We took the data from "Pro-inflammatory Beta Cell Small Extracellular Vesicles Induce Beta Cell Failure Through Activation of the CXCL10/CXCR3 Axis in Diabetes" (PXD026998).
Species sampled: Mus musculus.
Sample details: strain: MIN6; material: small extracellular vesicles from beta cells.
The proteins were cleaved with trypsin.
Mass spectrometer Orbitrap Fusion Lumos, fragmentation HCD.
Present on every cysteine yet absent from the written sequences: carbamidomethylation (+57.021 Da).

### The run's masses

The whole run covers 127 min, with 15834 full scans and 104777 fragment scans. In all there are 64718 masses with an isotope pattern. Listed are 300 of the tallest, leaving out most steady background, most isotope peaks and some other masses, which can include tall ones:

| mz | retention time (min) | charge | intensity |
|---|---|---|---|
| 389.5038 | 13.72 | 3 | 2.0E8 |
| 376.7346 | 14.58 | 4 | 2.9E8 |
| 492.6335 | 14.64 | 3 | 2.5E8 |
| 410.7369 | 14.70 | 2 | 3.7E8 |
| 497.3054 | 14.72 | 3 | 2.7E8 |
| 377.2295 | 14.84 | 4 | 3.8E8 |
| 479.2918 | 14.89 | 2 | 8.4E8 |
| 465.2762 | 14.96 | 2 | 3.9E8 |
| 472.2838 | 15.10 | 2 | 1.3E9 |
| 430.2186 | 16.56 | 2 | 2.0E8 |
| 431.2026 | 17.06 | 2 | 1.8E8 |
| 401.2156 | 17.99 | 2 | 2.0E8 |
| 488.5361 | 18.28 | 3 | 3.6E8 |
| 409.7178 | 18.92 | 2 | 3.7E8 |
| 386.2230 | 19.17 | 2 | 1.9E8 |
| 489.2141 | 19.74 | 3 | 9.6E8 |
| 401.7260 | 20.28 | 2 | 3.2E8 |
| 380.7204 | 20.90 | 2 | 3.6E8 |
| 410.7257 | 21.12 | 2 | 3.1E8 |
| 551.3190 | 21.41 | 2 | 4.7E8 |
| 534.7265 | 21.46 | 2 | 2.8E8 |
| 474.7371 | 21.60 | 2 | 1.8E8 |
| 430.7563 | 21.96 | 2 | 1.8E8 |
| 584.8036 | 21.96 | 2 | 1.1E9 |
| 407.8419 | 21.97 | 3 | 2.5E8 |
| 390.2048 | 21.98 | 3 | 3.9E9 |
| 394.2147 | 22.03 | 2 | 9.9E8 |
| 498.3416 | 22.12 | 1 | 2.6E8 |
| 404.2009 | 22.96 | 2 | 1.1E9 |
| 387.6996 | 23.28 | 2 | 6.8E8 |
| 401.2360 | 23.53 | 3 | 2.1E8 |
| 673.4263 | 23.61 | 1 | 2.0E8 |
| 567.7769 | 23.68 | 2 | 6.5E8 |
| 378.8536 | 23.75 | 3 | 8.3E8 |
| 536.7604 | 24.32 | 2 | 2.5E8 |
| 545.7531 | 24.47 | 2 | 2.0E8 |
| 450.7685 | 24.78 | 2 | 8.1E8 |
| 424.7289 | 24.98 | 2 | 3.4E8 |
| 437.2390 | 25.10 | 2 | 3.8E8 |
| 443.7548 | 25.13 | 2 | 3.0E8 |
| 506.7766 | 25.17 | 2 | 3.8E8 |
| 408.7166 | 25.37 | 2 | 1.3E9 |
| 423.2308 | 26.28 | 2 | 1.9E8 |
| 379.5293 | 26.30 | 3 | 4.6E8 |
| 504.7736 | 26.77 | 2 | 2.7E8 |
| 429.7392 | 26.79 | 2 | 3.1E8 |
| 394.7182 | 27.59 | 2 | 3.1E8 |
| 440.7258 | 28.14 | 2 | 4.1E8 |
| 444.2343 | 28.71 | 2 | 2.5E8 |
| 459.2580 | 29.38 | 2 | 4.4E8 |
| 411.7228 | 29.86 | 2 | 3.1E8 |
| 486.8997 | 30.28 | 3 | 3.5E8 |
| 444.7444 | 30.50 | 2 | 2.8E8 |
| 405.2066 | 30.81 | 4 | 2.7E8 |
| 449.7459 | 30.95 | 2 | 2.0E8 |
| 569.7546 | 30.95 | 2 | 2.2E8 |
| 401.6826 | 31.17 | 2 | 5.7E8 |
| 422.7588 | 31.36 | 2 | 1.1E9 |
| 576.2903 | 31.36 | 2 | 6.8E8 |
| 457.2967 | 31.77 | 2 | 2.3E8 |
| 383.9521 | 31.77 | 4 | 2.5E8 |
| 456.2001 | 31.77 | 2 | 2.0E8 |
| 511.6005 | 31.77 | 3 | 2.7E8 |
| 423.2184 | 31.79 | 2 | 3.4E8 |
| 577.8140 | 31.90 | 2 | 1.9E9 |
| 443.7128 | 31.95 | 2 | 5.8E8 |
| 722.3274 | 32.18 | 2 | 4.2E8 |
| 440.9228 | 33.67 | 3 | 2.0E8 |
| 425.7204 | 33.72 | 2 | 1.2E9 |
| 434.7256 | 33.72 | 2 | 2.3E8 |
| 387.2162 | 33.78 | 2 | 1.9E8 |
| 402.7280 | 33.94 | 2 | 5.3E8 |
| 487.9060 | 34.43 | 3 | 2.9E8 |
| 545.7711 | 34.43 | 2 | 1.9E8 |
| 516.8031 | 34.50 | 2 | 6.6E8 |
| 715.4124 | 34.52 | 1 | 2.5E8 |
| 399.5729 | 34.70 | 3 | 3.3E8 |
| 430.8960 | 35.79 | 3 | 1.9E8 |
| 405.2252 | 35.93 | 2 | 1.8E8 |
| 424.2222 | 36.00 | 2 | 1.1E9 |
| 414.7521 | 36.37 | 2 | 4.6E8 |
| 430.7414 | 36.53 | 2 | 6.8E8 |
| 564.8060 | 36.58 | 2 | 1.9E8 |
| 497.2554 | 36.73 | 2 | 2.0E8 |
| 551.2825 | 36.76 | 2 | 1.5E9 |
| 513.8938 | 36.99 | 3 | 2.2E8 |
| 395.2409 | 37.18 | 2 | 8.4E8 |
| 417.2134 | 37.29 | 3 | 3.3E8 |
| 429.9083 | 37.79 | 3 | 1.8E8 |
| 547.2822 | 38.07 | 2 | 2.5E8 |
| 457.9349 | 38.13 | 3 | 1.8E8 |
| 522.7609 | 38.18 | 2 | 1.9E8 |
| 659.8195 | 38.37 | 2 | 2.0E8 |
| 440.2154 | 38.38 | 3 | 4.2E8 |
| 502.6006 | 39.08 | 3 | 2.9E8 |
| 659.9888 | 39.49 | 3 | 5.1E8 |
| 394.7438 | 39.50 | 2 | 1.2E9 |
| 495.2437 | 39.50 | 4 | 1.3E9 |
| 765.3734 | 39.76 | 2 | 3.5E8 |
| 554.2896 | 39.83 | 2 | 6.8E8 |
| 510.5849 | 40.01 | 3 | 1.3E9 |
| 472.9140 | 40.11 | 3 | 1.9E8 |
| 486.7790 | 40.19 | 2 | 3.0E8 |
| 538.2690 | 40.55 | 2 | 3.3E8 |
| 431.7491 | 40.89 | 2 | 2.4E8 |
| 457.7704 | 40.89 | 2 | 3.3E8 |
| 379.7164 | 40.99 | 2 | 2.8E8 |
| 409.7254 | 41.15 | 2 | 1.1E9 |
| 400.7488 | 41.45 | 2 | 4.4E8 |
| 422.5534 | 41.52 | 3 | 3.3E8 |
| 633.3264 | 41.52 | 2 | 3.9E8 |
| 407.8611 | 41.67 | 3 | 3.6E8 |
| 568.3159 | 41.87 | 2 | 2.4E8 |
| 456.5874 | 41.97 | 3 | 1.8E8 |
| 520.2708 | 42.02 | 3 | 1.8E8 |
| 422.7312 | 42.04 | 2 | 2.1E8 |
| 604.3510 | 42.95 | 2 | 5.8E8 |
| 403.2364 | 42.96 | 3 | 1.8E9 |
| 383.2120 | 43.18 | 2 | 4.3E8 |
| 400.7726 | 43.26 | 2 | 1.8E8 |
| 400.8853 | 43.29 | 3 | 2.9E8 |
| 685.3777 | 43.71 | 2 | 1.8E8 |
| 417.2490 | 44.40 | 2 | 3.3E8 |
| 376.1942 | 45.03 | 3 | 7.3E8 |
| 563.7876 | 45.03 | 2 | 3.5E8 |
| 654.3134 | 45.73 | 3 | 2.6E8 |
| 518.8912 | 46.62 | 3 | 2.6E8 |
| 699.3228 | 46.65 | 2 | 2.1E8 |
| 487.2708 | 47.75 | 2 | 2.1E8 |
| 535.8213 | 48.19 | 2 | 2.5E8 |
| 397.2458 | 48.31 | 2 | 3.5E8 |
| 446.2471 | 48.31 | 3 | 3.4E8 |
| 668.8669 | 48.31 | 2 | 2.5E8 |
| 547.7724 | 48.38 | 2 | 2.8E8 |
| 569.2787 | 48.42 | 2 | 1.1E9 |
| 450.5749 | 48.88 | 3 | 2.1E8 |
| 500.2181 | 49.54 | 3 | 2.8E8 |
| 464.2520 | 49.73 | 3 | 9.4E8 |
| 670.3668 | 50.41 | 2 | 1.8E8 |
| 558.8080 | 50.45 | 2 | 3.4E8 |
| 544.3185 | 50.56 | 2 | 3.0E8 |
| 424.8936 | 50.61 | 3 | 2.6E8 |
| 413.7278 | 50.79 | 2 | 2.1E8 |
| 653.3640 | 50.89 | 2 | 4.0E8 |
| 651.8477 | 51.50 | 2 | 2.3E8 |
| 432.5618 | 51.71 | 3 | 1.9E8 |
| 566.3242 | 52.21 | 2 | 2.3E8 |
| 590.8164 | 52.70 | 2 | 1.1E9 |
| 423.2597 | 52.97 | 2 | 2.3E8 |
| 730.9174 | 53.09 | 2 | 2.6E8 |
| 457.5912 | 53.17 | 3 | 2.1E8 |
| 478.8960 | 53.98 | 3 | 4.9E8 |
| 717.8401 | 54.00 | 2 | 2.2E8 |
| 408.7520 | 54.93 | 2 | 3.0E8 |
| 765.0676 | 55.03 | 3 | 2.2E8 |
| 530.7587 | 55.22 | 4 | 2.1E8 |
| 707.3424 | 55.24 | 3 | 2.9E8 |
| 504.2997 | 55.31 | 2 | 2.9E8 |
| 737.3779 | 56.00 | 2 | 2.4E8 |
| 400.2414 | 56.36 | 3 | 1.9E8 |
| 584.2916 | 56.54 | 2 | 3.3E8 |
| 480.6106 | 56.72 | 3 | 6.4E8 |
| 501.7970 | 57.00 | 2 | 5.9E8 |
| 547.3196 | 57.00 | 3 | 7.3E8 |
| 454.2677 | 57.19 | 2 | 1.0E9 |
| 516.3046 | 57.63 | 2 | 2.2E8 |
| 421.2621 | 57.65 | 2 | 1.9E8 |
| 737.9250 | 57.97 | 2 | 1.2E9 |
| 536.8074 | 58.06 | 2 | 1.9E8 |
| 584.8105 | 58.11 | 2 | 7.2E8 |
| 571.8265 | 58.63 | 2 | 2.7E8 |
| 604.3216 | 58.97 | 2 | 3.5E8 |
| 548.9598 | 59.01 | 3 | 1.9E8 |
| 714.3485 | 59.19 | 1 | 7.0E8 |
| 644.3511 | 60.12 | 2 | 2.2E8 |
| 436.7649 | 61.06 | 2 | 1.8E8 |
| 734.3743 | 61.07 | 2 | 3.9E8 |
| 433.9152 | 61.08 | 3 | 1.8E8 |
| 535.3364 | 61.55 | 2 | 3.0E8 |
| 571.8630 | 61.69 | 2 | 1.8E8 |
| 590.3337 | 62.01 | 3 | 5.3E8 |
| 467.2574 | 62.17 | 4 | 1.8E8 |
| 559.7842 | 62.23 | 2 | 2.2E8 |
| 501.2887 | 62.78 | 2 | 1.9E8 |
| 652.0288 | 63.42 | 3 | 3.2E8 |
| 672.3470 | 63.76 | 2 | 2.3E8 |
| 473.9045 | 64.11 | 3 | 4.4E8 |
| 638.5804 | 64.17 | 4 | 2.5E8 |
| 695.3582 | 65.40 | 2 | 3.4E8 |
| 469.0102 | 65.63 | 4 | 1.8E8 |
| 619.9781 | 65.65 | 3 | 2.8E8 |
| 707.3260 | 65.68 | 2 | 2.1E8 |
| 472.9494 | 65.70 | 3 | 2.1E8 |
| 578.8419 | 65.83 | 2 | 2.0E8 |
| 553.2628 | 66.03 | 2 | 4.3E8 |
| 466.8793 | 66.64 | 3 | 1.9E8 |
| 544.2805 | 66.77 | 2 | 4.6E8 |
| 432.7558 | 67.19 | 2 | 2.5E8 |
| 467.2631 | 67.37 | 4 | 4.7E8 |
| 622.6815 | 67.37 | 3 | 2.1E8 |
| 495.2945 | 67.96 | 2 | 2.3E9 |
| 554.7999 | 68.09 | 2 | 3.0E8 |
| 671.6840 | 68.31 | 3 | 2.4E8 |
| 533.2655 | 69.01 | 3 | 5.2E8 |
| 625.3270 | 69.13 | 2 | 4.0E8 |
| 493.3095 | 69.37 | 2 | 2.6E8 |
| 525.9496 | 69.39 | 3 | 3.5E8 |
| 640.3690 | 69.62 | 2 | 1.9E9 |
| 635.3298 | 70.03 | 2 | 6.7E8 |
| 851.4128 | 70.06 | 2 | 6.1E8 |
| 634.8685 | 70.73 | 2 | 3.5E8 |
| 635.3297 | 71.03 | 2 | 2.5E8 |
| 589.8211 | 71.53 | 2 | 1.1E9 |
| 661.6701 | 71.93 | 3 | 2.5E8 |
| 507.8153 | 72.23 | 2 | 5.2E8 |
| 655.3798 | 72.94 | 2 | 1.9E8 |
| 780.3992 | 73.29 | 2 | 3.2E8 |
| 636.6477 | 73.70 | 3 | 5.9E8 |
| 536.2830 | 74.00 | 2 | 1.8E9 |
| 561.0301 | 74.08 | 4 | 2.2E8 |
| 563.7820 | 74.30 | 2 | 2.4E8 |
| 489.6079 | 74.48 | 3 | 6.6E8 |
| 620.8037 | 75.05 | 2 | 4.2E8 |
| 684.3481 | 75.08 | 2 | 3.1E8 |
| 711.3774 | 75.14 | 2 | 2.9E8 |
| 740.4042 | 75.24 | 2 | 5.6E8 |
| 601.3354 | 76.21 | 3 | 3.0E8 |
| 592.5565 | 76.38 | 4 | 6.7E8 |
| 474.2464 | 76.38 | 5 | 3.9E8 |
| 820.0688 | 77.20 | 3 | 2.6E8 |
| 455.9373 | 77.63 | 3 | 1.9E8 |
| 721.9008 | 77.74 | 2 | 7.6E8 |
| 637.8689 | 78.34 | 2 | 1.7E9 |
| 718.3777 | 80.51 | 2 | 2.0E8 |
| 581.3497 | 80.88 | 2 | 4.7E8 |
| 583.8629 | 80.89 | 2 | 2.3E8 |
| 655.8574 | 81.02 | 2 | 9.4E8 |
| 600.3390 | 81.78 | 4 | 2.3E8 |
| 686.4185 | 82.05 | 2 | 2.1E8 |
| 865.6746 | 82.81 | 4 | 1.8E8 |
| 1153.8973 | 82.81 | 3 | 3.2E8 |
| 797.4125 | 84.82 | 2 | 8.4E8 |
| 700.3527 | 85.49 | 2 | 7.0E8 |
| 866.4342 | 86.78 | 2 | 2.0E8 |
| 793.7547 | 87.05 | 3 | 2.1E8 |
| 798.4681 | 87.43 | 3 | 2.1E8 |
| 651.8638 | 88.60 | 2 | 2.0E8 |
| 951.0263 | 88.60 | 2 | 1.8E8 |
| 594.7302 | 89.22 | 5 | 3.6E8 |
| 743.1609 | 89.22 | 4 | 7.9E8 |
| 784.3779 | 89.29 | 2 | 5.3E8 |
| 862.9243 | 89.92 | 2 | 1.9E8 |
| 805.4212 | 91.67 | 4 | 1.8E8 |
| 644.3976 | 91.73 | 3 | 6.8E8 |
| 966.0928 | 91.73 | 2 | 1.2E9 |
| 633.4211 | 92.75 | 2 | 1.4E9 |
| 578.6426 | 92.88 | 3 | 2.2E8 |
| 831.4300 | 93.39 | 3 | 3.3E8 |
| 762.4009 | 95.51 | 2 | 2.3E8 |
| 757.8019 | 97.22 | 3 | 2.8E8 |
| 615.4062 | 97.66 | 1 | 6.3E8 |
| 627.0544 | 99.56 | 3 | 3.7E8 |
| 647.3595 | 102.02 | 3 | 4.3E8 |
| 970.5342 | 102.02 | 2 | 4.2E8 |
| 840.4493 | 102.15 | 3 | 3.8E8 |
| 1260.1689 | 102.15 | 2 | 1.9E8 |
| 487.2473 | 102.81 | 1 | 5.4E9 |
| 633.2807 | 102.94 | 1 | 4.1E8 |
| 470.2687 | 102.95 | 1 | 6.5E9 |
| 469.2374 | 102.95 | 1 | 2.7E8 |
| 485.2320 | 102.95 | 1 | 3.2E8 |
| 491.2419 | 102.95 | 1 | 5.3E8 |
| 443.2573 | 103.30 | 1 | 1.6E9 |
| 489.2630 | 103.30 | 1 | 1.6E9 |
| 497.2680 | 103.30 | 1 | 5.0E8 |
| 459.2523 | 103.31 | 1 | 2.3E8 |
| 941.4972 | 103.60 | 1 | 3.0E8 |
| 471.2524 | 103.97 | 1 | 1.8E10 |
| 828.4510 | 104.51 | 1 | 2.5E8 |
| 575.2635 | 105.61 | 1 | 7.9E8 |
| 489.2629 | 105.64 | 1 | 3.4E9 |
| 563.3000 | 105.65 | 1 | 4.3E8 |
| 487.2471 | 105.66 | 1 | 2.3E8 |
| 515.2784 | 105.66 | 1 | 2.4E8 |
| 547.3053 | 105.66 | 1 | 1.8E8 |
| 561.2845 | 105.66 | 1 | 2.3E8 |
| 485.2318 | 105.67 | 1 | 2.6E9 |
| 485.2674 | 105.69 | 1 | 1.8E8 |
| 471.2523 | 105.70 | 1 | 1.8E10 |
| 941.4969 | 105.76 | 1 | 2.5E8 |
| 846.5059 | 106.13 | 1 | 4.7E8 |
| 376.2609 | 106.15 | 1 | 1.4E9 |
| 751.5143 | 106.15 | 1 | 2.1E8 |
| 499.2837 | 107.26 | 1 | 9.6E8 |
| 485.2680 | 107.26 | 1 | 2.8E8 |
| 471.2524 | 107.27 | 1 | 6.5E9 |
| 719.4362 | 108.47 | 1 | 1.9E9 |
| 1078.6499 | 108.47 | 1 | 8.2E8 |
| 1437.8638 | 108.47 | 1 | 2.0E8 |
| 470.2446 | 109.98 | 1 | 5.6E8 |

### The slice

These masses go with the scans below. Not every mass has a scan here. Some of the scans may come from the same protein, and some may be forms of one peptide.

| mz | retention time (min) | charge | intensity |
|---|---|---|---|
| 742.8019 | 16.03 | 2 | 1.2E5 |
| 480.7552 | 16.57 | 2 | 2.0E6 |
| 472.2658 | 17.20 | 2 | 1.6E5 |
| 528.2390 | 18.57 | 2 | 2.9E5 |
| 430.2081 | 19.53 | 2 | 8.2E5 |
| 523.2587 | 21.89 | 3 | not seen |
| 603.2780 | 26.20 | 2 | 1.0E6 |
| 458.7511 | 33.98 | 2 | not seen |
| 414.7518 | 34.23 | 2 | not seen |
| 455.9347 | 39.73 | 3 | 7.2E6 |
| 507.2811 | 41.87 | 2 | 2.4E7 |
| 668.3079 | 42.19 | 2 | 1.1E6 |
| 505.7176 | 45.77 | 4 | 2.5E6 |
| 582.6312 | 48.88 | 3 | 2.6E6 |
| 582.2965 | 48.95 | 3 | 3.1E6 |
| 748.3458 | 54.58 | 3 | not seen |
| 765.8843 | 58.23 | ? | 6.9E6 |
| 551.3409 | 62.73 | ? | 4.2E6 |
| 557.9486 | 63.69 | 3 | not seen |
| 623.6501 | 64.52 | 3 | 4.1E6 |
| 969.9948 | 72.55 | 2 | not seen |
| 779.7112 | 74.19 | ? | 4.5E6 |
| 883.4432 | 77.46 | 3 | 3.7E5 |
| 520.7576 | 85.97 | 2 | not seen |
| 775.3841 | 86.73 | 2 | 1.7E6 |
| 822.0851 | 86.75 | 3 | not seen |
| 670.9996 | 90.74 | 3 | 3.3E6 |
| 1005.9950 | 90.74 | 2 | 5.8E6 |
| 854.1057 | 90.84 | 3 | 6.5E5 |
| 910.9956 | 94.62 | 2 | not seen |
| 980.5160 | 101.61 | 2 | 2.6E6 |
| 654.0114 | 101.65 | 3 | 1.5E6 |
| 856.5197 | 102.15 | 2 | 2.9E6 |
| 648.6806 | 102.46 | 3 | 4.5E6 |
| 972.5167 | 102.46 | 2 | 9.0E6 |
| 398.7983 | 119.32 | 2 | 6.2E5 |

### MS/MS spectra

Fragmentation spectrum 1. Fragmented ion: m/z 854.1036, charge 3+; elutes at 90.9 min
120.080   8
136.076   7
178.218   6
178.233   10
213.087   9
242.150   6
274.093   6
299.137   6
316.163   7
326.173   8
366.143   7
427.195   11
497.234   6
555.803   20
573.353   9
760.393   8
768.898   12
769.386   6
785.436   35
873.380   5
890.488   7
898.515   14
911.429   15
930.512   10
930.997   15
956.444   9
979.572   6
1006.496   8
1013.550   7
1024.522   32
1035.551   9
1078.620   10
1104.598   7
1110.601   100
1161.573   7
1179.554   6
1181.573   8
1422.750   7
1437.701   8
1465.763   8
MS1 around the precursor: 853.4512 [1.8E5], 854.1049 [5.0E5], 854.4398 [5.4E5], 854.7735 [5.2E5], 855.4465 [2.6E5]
Ion assignments:
  573.353 y4
  785.436 y6
  898.515 y7
  1013.550 y8
  1110.601 y9
  555.803 y9^2+
  768.898 y13^2+
  497.234 b6
  911.429 b10
  1024.522 b11
  760.393 y13-NH3^2+
  366.143 b5-H2O
  1006.496 b11-H2O
  213.087 PD internal
  299.137 PNS internal
  326.173 PDL internal
  427.195 PNSQ internal
Candidate peptides:
- GGPGDISPVMLPNSQPDLPDVWLR | probable, 90%

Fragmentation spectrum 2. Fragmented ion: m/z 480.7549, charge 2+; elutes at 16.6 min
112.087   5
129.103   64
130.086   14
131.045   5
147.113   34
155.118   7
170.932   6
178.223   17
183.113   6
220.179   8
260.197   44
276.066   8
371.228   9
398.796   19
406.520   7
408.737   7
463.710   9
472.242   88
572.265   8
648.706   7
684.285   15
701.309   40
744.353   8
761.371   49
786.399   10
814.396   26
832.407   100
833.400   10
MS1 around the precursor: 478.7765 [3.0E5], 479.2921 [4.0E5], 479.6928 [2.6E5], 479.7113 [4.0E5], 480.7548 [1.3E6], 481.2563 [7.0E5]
Ion assignments:
  147.113 y1
  260.197 y2
  761.371 y6
  832.407 y7
  572.265 b5
  701.309 b6
  814.396 b7
  129.103 y1-H2O
  130.086 y1-NH3
  371.228 y3-H2O
  744.353 y6-NH3
  183.113 b2-NH3
  684.285 b6-NH3
  786.399 a7
  472.242 prec-NH3^2+
Candidate peptides:
- KANEEELK | secure, 99%

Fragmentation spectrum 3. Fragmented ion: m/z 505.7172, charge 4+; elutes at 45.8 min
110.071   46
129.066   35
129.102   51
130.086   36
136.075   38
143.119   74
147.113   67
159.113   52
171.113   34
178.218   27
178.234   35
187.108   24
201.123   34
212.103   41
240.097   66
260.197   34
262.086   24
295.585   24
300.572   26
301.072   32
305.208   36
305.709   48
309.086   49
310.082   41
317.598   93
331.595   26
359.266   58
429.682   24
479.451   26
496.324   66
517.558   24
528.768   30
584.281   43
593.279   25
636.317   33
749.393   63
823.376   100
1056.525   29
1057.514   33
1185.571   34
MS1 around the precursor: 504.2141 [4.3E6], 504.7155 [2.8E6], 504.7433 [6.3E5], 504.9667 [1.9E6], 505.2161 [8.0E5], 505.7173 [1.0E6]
Ion assignments: none made
Candidate peptides: no peptide assigned

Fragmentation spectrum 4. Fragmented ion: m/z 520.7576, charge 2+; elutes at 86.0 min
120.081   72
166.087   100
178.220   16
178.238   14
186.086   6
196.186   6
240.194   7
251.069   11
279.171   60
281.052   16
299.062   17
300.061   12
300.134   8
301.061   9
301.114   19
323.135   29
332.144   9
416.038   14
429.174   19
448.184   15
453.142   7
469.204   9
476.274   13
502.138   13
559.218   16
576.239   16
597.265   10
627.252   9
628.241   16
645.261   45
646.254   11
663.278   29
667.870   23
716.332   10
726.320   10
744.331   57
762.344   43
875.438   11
Ion assignments:
  166.087 y1
  279.171 y2
  301.114 b3
  429.174 b4
  576.239 b5
  663.278 b6
  762.344 b7
  875.438 b8
  559.218 b5-NH3
  645.261 b6-H2O
  646.254 b6-NH3
  744.331 b7-H2O
  448.184 DGQF internal
  120.081 immonium F
Candidate peptides:
- QDGQFSVLF | secure, 99%

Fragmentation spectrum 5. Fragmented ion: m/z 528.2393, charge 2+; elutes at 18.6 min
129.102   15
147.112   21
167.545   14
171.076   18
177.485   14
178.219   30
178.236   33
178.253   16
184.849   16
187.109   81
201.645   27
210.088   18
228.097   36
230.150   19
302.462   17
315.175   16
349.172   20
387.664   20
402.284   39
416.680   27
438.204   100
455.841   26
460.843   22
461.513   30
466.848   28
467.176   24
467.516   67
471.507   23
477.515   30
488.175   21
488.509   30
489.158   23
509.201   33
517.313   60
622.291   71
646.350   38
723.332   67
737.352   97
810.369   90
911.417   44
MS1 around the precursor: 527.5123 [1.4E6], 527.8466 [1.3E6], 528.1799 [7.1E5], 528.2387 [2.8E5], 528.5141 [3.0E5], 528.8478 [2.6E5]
Ion assignments:
  147.112 y1
  349.172 y3
  509.201 y4
  622.291 y5
  723.332 y6
  810.369 y7
  911.417 y8
  129.102 y1-H2O
  228.097 b3-H2O
Candidate peptides:
- GSTSTICSDK | secure, 99%

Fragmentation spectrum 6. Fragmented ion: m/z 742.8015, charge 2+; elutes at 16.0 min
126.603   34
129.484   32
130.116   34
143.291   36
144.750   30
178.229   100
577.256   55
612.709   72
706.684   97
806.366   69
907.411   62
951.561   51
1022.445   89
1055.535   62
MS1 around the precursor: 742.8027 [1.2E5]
Ion assignments:
  577.256 y5
  806.366 y7
  907.411 y8
  1022.445 y9
Candidate peptides:
- SSCQDTTQADTDR | probable, 90%

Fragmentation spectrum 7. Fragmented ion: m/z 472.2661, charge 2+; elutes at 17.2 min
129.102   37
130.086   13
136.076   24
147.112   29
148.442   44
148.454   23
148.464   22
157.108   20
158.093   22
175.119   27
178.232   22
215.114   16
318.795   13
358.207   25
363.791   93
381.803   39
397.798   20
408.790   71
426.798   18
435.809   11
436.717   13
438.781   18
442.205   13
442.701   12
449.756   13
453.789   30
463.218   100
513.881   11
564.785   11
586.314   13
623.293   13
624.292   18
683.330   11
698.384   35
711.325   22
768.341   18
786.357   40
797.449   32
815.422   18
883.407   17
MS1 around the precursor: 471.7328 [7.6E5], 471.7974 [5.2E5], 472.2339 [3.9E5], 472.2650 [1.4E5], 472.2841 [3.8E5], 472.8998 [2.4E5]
Ion assignments:
  147.112 y1
  815.422 y7
  358.207 b3
  586.314 b5
  129.102 y1-H2O
  130.086 y1-NH3
Candidate peptides:
- KQTDIPNK | probable, 90%

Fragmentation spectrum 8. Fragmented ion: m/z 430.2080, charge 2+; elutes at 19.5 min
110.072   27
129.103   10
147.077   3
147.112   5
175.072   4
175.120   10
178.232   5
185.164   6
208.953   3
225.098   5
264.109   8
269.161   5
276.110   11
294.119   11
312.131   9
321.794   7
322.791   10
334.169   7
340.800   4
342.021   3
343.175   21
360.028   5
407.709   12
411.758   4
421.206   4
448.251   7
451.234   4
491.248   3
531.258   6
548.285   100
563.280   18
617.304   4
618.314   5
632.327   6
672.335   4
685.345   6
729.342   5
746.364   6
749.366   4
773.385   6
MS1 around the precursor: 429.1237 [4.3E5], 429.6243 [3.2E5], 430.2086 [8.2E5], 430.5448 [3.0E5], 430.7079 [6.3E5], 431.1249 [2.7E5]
Ion assignments:
  175.120 y1
  451.234 y3
  548.285 y4
  685.345 y5
  343.175 y5^2+
  175.072 b2
  312.131 b3
  531.258 y4-NH3
  334.169 y5-H2O^2+
  294.119 b3-H2O
  147.077 a2
  421.206 prec-H2O^2+
  225.098 SH internal
  110.072 immonium H
Candidate peptides:
- SSHPFER | probable, 95%

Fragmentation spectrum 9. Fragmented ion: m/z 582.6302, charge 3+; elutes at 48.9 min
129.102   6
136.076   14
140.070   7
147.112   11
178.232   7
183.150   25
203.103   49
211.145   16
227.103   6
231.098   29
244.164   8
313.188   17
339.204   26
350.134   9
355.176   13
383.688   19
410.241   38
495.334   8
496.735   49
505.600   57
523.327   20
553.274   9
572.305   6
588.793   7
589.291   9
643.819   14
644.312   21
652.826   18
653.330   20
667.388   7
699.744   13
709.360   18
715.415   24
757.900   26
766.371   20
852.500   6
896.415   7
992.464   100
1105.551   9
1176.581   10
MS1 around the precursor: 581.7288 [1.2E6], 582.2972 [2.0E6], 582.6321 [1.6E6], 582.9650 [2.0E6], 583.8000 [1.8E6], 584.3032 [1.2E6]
Ion assignments:
  147.112 y1
  244.164 y2
  355.176 y6^2+
  766.371 y7
  383.688 y7^2+
  992.464 y9
  496.735 y9^2+
  1105.551 y10
  553.274 y10^2+
  1176.581 y11
  588.793 y11^2+
  652.826 y12^2+
  709.360 y13^2+
  757.900 y14^2+
  505.600 y14^3+
  231.098 b2
  129.102 y1-H2O
  643.819 y12-H2O^2+
  644.312 y12-NH3^2+
  203.103 a2
  183.150 PL-CO internal
  211.145 PL internal
  227.103 EP internal
  313.188 LQA internal
  339.204 PLQ internal
  410.241 PLQA internal
  523.327 PLQAL internal
  589.291 y11^2+ iso1
  653.330 y12^2+ iso1
Candidate peptides:
- TEPLQALPEGPAHCPK with an M+1 precursor | secure, 99%

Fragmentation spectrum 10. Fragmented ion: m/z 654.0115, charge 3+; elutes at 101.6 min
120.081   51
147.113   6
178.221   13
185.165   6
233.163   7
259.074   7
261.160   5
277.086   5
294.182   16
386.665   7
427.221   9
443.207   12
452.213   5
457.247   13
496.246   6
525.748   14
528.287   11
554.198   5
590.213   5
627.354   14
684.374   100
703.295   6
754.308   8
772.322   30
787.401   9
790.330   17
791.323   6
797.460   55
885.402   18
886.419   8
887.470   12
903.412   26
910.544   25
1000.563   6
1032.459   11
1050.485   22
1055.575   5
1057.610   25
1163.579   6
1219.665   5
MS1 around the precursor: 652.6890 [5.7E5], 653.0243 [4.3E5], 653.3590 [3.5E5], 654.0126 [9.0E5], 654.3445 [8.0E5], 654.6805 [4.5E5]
Ion assignments:
  147.113 y1
  294.182 y2
  457.247 y3
  528.287 y4
  627.354 y5
  684.374 y6
  797.460 y7
  910.544 y8
  1057.610 y9
  277.086 b2
  590.213 b5
  703.295 b6
  790.330 b7
  903.412 b8
  1050.485 b9
  1163.579 b10
  259.074 b2-H2O
  772.322 b7-H2O
  885.402 b8-H2O
  261.160 IF internal
  427.221 PSEI internal
  120.081 immonium F
Candidate peptides:
- EM(+15.99)PSEISIFLLGVAYFK | secure, 99%

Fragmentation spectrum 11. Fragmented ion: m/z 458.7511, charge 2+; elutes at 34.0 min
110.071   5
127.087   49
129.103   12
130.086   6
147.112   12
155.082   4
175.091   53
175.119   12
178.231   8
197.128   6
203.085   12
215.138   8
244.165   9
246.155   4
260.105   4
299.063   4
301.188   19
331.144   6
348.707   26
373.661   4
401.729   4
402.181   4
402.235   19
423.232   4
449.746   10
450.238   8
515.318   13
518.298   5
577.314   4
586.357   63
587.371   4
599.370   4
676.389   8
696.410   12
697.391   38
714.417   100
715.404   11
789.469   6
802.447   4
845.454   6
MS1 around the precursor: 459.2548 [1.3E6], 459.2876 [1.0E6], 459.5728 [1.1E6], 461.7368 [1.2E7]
Ion assignments:
  147.112 y1
  244.165 y2
  301.188 y3
  402.235 y4
  515.318 y5
  586.357 y6
  714.417 y7
  845.454 y8
  423.232 y8^2+
  203.085 b2
  331.144 b3
  402.181 b4
  129.103 y1-H2O
  130.086 y1-NH3
  696.410 y7-H2O
  697.391 y7-NH3
  348.707 y7-H2O^2+
  175.091 a2
  449.746 prec-H2O^2+
  450.238 prec-NH3^2+
  127.087 GP-CO internal
  155.082 GP internal
  197.128 LT-H2O internal
  215.138 LT internal
  260.105 MQ internal
Candidate peptides:
- AMQALTGPK | secure, 99%

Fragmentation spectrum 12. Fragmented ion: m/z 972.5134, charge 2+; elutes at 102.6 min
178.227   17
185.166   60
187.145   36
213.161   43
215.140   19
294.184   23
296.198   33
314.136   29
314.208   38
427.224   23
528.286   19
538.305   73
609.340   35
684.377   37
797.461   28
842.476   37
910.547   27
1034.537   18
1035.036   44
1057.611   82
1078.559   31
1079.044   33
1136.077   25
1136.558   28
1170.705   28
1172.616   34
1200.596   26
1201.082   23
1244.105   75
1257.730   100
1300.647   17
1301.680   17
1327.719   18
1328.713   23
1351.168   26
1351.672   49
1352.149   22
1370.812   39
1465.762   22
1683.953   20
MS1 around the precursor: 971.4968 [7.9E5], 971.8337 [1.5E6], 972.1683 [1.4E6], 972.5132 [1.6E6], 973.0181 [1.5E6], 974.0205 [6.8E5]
Relative to scan 10, this peptide measures about 16.00 Da lighter. Shared peaks include that scan's y2, y4, y6, y7, y8 and y9.
Ion assignments:
  294.184 y2
  528.286 y4
  684.377 y6
  797.461 y7
  910.547 y8
  1057.611 y9
  1170.705 y10
  1257.730 y11
  1370.812 y12
  1683.953 y15
  842.476 y15^2+
  314.136 PSE internal
  427.224 PSEI internal
Candidate peptides:
- EMPSEISIFLLGVAYFK | secure, 99%
Probable second peptide in the scan: VLTLSEDSPYETLHSFISNAVAPFFK/3 at m/z 971.50, with b2 213.161, b3 314.208, y4 538.305, y5 609.340, y12 1327.719

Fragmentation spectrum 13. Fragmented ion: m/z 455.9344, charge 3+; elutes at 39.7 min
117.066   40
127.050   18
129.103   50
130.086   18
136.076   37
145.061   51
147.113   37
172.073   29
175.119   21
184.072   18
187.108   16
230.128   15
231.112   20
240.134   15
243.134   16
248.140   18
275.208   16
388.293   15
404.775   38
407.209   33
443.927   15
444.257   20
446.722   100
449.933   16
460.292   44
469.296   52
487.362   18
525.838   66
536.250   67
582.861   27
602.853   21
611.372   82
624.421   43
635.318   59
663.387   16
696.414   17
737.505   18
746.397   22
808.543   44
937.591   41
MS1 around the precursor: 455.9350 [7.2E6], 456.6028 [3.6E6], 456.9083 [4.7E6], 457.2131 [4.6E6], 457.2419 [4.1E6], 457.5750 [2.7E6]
Ion assignments:
  147.113 y1
  275.208 y2
  388.293 y3
  487.362 y4
  624.421 y5
  737.505 y6
  808.543 y7
  404.775 y7^2+
  937.591 y8
  469.296 y8^2+
  525.838 y9^2+
  582.861 y10^2+
  611.372 y11^2+
  145.061 b2
  129.103 y1-H2O
  130.086 y1-NH3
  460.292 y8-H2O^2+
  602.853 y11-NH3^2+
  127.050 b2-H2O
  184.072 b3-H2O
  117.066 a2
  449.933 prec-H2O^3+
  172.073 GN internal
  243.134 LE internal
Candidate peptides:
- GSGNLEAIHVIKK | secure, 99%

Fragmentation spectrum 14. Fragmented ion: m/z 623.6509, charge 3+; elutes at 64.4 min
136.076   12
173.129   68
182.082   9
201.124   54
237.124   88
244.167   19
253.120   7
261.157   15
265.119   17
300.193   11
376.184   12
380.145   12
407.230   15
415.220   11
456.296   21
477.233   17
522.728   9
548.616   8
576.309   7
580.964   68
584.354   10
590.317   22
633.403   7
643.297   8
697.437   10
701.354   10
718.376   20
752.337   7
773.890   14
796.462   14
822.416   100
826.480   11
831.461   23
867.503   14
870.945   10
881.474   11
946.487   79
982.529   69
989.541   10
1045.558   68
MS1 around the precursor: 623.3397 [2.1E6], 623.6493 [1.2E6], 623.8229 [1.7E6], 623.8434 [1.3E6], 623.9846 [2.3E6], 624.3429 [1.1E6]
Ion assignments:
  456.296 y4
  584.354 y5
  697.437 y6
  826.480 y7
  989.541 y8
  773.890 y13^2+
  822.416 y14^2+
  548.616 y14^3+
  870.945 y15^2+
  580.964 y15^3+
  643.297 b12^2+
  136.076 immonium Y
Candidate peptides:
- AGPPGFSEHYELQPLAR | secure, 99%

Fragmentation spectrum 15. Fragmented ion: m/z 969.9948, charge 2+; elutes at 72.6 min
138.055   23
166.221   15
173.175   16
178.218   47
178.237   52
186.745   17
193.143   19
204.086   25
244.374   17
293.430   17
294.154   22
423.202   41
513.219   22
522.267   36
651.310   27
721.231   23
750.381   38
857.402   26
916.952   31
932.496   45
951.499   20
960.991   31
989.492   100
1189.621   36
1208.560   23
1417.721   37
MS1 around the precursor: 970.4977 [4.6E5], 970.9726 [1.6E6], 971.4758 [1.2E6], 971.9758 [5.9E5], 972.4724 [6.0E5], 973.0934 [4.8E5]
Ion assignments:
  989.492 y8
  1189.621 y10
  1417.721 y12
  294.154 b3
  423.202 b4
  522.267 b5
  651.310 b6
  750.381 b7
  932.496 b9-H2O
  960.991 prec-H2O^2+
Candidate peptides:
- GVHEVEVTVPDTITEWK | probable, 90%

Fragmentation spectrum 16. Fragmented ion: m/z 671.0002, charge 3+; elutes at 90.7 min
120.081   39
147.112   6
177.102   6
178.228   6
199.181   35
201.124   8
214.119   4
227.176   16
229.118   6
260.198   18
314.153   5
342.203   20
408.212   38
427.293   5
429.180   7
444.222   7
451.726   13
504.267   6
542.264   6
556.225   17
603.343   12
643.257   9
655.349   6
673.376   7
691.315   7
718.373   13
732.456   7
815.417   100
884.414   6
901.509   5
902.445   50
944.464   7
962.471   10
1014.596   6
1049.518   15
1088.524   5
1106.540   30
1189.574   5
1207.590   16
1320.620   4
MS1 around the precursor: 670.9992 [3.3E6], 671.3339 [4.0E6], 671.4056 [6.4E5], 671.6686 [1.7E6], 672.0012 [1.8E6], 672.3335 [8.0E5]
Ion assignments:
  147.112 y1
  260.198 y2
  504.267 y4
  815.417 y7
  408.212 y7^2+
  902.445 y8
  451.726 y8^2+
  1049.518 y9
  1106.540 y10
  1207.590 y11
  227.176 b2
  342.203 b3
  962.471 b9
  1088.524 y10-H2O
  1189.574 y11-H2O
  1320.620 y12-H2O
  655.349 b6-H2O
  944.464 b9-H2O
  199.181 a2
  201.124 IS internal
  229.118 LD internal
  556.225 PDVED internal
  120.081 immonium F
Candidate peptides:
- ILDISMMTGFSPDVEDLK | secure, 99%

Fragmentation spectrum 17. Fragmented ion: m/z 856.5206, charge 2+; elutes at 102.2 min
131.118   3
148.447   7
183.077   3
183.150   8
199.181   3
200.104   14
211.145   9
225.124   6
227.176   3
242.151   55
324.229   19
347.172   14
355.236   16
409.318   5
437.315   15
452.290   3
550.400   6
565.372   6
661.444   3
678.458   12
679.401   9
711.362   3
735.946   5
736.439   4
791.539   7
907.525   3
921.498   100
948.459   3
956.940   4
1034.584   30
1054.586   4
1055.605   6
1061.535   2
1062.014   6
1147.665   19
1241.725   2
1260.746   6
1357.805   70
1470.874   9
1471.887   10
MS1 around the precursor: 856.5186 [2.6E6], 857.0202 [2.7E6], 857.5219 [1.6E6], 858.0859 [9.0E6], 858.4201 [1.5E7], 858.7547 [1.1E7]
Ion assignments:
  711.362 y6
  921.498 y8
  1034.584 y9
  1147.665 y10
  1260.746 y11
  1357.805 y12
  679.401 y12^2+
  1470.874 y13
  735.946 y13^2+
  242.151 b2
  355.236 b3
  452.290 b4
  565.372 b5
  678.458 b6
  791.539 b7
  225.124 b2-NH3
  183.150 LP-CO internal
  199.181 IL-CO internal
  211.145 LP internal
  227.176 IL internal
  324.229 LPI internal
  437.315 LPIL internal
  1471.887 y13 iso1
Candidate peptides:
- LQLPILLPLGGQFFR | secure, 99%

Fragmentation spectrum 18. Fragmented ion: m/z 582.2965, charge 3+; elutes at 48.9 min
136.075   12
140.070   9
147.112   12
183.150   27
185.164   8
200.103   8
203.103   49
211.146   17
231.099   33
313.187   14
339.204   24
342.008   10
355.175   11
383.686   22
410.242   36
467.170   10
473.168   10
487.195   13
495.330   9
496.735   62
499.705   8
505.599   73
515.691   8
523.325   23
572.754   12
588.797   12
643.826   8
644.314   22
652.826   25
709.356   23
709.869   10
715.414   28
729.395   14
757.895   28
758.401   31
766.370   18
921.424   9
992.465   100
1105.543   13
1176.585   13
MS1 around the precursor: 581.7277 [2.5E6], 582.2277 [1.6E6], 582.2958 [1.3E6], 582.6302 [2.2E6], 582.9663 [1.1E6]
Ion assignments:
  147.112 y1
  709.356 y6
  355.175 y6^2+
  766.370 y7
  383.686 y7^2+
  992.465 y9
  496.735 y9^2+
  1105.543 y10
  1176.585 y11
  588.797 y11^2+
  652.826 y12^2+
  757.895 y14^2+
  505.599 y14^3+
  231.099 b2
  643.826 y12-H2O^2+
  644.314 y12-NH3^2+
  203.103 a2
  183.150 PL-CO internal
  200.103 QA internal
  211.146 PL internal
  313.187 LQA internal
  339.204 PLQ internal
  410.242 PLQA internal
  523.325 PLQAL internal
  758.401 y14^2+ iso1
Candidate peptides:
- TEPLQALPEGPAHCPK | secure, 99%

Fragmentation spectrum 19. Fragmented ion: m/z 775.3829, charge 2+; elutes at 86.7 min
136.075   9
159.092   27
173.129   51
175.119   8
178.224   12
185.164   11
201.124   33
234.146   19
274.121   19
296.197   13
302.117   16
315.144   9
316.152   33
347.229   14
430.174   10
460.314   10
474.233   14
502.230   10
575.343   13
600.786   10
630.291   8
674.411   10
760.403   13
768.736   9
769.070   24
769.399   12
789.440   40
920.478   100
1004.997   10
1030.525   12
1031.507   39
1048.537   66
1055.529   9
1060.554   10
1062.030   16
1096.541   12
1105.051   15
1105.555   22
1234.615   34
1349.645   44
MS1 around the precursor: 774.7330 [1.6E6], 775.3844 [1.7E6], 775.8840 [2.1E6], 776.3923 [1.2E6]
Ion assignments:
  234.146 y2
  347.229 y3
  460.314 y4
  575.343 y5
  674.411 y6
  789.440 y7
  920.478 y8
  1048.537 y9
  1234.615 y10
  1349.645 y11
  201.124 b2
  316.152 b3
  502.230 b4
  630.291 b5
  1030.525 y9-H2O
  1031.507 y9-NH3
  173.129 a2
  474.233 a4
  274.121 DW-CO internal
  302.117 DW internal
  315.144 WQ internal
  430.174 DWQ internal
  159.092 immonium W
Candidate peptides:
- SLDWQMDVDLLSK | secure, 99%

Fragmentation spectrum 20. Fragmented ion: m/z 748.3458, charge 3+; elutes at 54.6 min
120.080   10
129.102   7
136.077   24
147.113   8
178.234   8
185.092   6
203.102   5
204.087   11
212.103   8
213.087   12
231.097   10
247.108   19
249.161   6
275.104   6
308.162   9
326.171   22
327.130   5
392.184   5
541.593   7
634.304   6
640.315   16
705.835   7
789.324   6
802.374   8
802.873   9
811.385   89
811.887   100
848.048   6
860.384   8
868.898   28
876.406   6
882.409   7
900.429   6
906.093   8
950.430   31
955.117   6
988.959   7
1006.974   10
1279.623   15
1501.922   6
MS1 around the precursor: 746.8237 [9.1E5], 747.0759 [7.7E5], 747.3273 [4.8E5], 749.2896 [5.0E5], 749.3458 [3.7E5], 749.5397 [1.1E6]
Ion assignments:
  147.113 y1
  1279.623 y11
  640.315 y11^2+
  705.835 y12^2+
  811.385 y14^2+
  868.898 y15^2+
  950.430 y16^2+
  1006.974 y17^2+
  231.097 b2
  129.102 y1-H2O
  802.374 y14-H2O^2+
  802.873 y14-NH3^2+
  860.384 y15-NH3^2+
  213.087 b2-H2O
  326.171 b3-H2O
  203.102 a2
  212.103 PN internal
  327.130 DPN internal
  392.184 IYD internal
  136.077 immonium Y
  811.887 y14^2+ iso1
Candidate peptides:
- ETIYDPNMPNSHHSSLSWK | probable, 90%

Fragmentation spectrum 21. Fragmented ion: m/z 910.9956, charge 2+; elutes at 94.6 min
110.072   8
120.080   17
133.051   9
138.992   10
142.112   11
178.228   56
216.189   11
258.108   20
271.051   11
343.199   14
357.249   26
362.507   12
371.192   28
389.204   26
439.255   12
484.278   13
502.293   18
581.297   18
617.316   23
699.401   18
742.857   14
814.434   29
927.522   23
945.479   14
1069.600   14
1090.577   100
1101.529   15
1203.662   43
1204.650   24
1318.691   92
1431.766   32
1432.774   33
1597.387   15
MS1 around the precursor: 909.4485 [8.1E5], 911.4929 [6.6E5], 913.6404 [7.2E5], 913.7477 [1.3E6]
Ion assignments:
  357.249 y3
  699.401 y7
  814.434 y8
  927.522 y9
  1090.577 y10
  1203.662 y11
  1318.691 y12
  1431.766 y13
  389.204 b4
  502.293 b5
  617.316 b6
  258.108 b3-H2O
  371.192 b4-H2O
  484.278 b5-H2O
  1432.774 y13 iso1
Candidate peptides:
- TSSLLDIYLDGLGDPIK with an M+1 precursor | secure, 99%

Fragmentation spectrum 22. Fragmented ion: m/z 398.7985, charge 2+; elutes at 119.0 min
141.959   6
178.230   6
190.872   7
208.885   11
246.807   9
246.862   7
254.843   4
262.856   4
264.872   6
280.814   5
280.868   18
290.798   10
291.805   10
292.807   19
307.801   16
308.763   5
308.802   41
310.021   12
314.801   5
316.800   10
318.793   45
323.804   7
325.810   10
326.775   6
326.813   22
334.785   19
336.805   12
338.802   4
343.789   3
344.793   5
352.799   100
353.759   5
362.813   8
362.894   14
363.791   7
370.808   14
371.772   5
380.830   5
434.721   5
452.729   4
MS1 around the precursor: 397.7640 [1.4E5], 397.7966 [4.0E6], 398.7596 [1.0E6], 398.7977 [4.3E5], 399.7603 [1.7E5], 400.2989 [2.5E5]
Ion assignments: none made
Candidate peptides: none found

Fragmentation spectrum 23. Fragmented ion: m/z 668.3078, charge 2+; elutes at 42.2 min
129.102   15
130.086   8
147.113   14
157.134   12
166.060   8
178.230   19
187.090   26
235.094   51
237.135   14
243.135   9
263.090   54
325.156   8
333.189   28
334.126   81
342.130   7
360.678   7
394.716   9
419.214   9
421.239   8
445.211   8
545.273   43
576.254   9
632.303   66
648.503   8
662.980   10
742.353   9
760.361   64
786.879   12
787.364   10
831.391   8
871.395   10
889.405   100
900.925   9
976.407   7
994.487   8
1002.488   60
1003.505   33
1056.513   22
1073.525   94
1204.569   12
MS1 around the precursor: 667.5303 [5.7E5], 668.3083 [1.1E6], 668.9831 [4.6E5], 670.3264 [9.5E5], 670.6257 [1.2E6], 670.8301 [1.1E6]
Ion assignments:
  333.189 y3
  545.273 y5
  632.303 y6
  760.361 y7
  889.405 y8
  445.211 y8^2+
  1002.488 y9
  1073.525 y10
  1204.569 y11
  263.090 b2
  334.126 b3
  576.254 b5
  742.353 y7-H2O
  871.395 y8-H2O
  235.094 a2
  243.135 LE internal
Candidate peptides:
- MMALEQSPDGTR | secure, 99%

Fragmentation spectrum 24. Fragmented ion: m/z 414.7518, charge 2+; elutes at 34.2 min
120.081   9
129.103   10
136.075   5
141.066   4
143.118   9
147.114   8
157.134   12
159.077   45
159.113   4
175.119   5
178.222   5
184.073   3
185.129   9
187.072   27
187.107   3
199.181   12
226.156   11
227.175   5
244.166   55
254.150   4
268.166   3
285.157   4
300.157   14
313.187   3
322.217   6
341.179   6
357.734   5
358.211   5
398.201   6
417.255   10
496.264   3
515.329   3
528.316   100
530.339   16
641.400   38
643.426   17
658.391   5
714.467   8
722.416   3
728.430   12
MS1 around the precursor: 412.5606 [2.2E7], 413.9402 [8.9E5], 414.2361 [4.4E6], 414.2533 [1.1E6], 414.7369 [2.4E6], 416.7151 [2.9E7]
Ion assignments:
  147.114 y1
  244.166 y2
  358.211 y4
  528.316 b6
  129.103 y1-H2O
  226.156 y2-H2O
  341.179 y4-NH3
Candidate peptides:
- KVVGSGGPK | outside chance, 30%
- another sequence or form | favoured, 70%

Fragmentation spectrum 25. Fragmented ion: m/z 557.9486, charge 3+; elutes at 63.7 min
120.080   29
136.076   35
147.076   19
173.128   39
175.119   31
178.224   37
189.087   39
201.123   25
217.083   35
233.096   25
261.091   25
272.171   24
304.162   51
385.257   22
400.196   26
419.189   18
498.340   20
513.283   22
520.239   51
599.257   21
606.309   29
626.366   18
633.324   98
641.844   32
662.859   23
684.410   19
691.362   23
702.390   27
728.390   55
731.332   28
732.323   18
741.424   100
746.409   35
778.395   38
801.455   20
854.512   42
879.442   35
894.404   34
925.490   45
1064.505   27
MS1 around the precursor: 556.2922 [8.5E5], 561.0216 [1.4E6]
Ion assignments:
  175.119 y1
  702.390 y6
  801.455 y7
  606.309 y11^2+
  662.859 y12^2+
  728.390 y13^2+
  217.083 b2
  189.087 a2
Candidate peptides:
- SEMLMAHAVTQLANR | favoured, 80%
- another sequence or form | outside chance, 20%

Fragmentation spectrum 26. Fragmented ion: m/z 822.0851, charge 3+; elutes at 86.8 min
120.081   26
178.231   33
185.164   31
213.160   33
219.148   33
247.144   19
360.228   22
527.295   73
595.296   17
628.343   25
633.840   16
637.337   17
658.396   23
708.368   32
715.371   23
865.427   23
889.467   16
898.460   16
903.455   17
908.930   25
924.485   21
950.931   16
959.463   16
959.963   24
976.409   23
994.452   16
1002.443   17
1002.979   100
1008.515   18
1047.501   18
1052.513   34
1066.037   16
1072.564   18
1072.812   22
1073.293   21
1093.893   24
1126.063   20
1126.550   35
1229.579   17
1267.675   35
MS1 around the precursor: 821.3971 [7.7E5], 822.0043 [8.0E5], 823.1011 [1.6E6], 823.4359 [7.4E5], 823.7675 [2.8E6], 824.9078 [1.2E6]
Ion assignments:
  1002.443 y8
  1229.579 y10
  865.427 y15^2+
  908.930 y16^2+
  959.463 y17^2+
  1002.979 y18^2+
  1052.513 y19^2+
  1126.063 y20^2+
  213.160 b2
  360.228 b3
  950.931 y17-NH3^2+
  994.452 y18-NH3^2+
  185.164 a2
  527.295 LWNL internal
  120.081 immonium F
  959.963 y17^2+ iso1
Candidate peptides:
- LVFVSTSGGSLWNLQAIHSMCR with an M+1 precursor | probable, 90%

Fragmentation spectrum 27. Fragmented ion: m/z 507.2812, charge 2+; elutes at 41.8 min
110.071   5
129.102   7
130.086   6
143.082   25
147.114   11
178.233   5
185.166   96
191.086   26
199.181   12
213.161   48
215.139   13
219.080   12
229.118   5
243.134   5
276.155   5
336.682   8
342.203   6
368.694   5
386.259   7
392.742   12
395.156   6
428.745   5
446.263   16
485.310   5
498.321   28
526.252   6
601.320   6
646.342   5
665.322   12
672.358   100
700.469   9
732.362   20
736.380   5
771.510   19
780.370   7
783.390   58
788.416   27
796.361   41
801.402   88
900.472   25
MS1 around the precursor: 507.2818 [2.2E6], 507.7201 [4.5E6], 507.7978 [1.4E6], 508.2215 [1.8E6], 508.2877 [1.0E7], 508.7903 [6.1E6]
Ion assignments:
  147.114 y1
  276.155 y2
  446.263 y4
  672.358 y6
  336.682 y6^2+
  801.402 y7
  900.472 y8
  213.161 b2
  342.203 b3
  129.102 y1-H2O
  130.086 y1-NH3
  783.390 y7-H2O
  185.166 a2
  215.139 LE-CO internal
  229.118 VE internal
  243.134 LE internal
  526.252 PEGLE internal
Candidate peptides:
- LVEPEGLEK | favoured, 80%
- IVEPEGIEK | outside chance, 20%
Mass alone cannot separate the I and L versions.

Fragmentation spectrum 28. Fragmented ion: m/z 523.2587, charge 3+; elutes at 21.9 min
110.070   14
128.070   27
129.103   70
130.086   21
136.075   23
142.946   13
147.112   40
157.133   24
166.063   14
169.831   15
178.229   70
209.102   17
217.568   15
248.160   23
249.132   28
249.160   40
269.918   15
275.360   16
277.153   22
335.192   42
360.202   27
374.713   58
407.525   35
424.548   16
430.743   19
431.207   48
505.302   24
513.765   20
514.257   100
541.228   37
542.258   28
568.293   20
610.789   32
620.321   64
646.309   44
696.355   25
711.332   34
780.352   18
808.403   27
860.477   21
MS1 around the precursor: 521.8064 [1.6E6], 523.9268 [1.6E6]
Ion assignments:
  360.202 y3
  249.132 y4^2+
  568.293 y5
  696.355 y6
  542.258 y10^2+
  610.789 y11^2+
  407.525 y11^3+
  646.309 y12^2+
  431.207 y12^3+
  277.153 b2
  249.160 a2
  110.070 immonium H
  136.075 immonium Y
Candidate peptides:
- YLAHGCVAQAHGQR | secure, 99%

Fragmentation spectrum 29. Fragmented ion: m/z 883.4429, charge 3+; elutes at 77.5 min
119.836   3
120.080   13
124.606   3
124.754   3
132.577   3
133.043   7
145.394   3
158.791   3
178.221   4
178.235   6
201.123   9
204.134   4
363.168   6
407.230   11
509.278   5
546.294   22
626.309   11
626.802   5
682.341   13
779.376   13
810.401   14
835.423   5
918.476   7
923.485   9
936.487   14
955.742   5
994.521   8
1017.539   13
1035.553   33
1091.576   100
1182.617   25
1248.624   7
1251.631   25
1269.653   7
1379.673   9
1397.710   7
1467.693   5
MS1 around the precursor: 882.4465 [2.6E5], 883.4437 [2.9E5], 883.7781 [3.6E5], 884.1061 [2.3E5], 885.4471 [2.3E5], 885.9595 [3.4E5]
Ion assignments:
  407.230 y3
  682.341 y6
  810.401 y7
  923.485 y8
  994.521 y9
  1091.576 y10
  546.294 y10^2+
  626.309 y11^2+
  1379.673 y12
  835.423 b7
  936.487 b8
  1035.553 b9
  1182.617 b10
  1269.653 b11
  1397.710 b12
  779.376 b13^2+
  918.476 b8-H2O
  1017.539 b9-H2O
  509.278 b9-H2O^2+
  1251.631 b11-H2O
  201.123 a2
  363.168 FSQ internal
  120.080 immonium F
  133.043 immonium C(cam)
Candidate peptides:
- DLLLDHQTVFSQCPALQTSSPYK | secure, 99%

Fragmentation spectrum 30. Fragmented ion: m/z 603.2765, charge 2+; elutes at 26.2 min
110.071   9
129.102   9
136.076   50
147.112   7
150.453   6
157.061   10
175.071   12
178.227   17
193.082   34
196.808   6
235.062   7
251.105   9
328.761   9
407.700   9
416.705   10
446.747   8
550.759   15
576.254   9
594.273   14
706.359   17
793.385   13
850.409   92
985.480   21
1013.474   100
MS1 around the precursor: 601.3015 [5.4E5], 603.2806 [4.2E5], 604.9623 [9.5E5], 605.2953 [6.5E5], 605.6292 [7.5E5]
Ion assignments:
  193.082 y2
  706.359 b6
  793.385 b7
  850.409 b8
  1013.474 b9
  550.759 b10^2+
  175.071 y2-H2O
  416.705 b8-H2O^2+
  985.480 a9
  594.273 prec-H2O^2+
  251.105 YS internal
  136.076 immonium Y
Candidate peptides:
- RPSTYTSGYSS | secure, 99%

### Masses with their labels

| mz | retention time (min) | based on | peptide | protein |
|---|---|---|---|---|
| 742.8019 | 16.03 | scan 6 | SSCQDTTQADTDR | Disp2 |
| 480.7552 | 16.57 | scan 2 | KANEEELK | Psmd6 |
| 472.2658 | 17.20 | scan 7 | KQTDIPNK | Nedd4 |
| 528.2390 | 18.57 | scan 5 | GSTSTICSDK | Atp1a1 (or a close relative) |
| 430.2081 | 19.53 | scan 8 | SSHPFER | Disp2 (or a close relative) |
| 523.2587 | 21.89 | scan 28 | YLAHGCVAQAHGQR | Disp2 |
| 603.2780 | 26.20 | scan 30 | RPSTYTSGYSS | Disp2 |
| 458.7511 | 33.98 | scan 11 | AMQALTGPK | Disp2 |
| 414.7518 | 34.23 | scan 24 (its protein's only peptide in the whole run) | KVVGSGGPK (only a guess) | Heatr1, if the peptide is right (rests on one peptide) |
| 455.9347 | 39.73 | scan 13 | GSGNLEAIHVIKK | Cct2 |
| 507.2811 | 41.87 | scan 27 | LVEPEGLEK (I or L uncertain) | - |
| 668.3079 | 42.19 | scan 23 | MMALEQSPDGTR | Disp2 |
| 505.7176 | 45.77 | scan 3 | no label | - |
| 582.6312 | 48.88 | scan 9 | TEPLQALPEGPAHCPK with an M+1 precursor | Disp2 |
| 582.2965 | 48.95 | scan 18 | TEPLQALPEGPAHCPK | Disp2 |
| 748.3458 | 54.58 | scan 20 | ETIYDPNMPNSHHSSLSWK | Disp2 |
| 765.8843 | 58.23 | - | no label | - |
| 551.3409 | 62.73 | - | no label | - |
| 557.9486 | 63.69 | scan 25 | SEMLMAHAVTQLANR (uncertain) | Cct2, if the peptide is right |
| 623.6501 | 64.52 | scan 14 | AGPPGFSEHYELQPLAR | Disp2 |
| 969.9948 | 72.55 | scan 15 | GVHEVEVTVPDTITEWK | - |
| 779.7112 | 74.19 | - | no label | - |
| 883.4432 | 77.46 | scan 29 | DLLLDHQTVFSQCPALQTSSPYK | Disp2 |
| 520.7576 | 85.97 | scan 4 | QDGQFSVLF | - |
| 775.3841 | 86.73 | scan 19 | SLDWQMDVDLLSK | Psmd6 |
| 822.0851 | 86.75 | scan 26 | LVFVSTSGGSLWNLQAIHSMCR with an M+1 precursor | Disp2 |
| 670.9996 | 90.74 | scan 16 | ILDISMMTGFSPDVEDLK | - |
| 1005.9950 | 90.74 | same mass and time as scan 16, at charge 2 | ILDISMMTGFSPDVEDLK | - |
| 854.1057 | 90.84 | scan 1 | GGPGDISPVMLPNSQPDLPDVWLR | Disp2 |
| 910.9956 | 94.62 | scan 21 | TSSLLDIYLDGLGDPIK with an M+1 precursor | Disp2 |
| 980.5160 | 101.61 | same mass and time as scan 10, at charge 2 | EM(+15.99)PSEISIFLLGVAYFK | - |
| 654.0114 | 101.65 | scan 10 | EM(+15.99)PSEISIFLLGVAYFK | - |
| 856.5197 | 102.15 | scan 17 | LQLPILLPLGGQFFR | Disp2 |
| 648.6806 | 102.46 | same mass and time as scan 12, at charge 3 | EMPSEISIFLLGVAYFK | - |
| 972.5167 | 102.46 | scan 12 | EMPSEISIFLLGVAYFK | - |
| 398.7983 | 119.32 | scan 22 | no label | - |

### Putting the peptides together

- Scans 1, 6, 8, 9, 11, 14, 17, 18, 20, 21, 23, 26, 28, 29 and 30: 14 peptides of Protein dispatched homolog 2 (Disp2, Q8CIP5). These scans cover residues 174-182, 244-265, 306-318, 400-416, 602-615, 682-703, 832-843, 1100-1116, 1162-1184, 1203-1218, 1290-1308 and 1311-1345 of its 1345 residues. 1 of the peptides could also come from a close relative.
- Scans 2 and 19: 2 peptides of 26S proteasome non-ATPase regulatory subunit 6 (Psmd6, Q99JI4). These scans cover residues 60-72 and 75-82 of its 389 residues.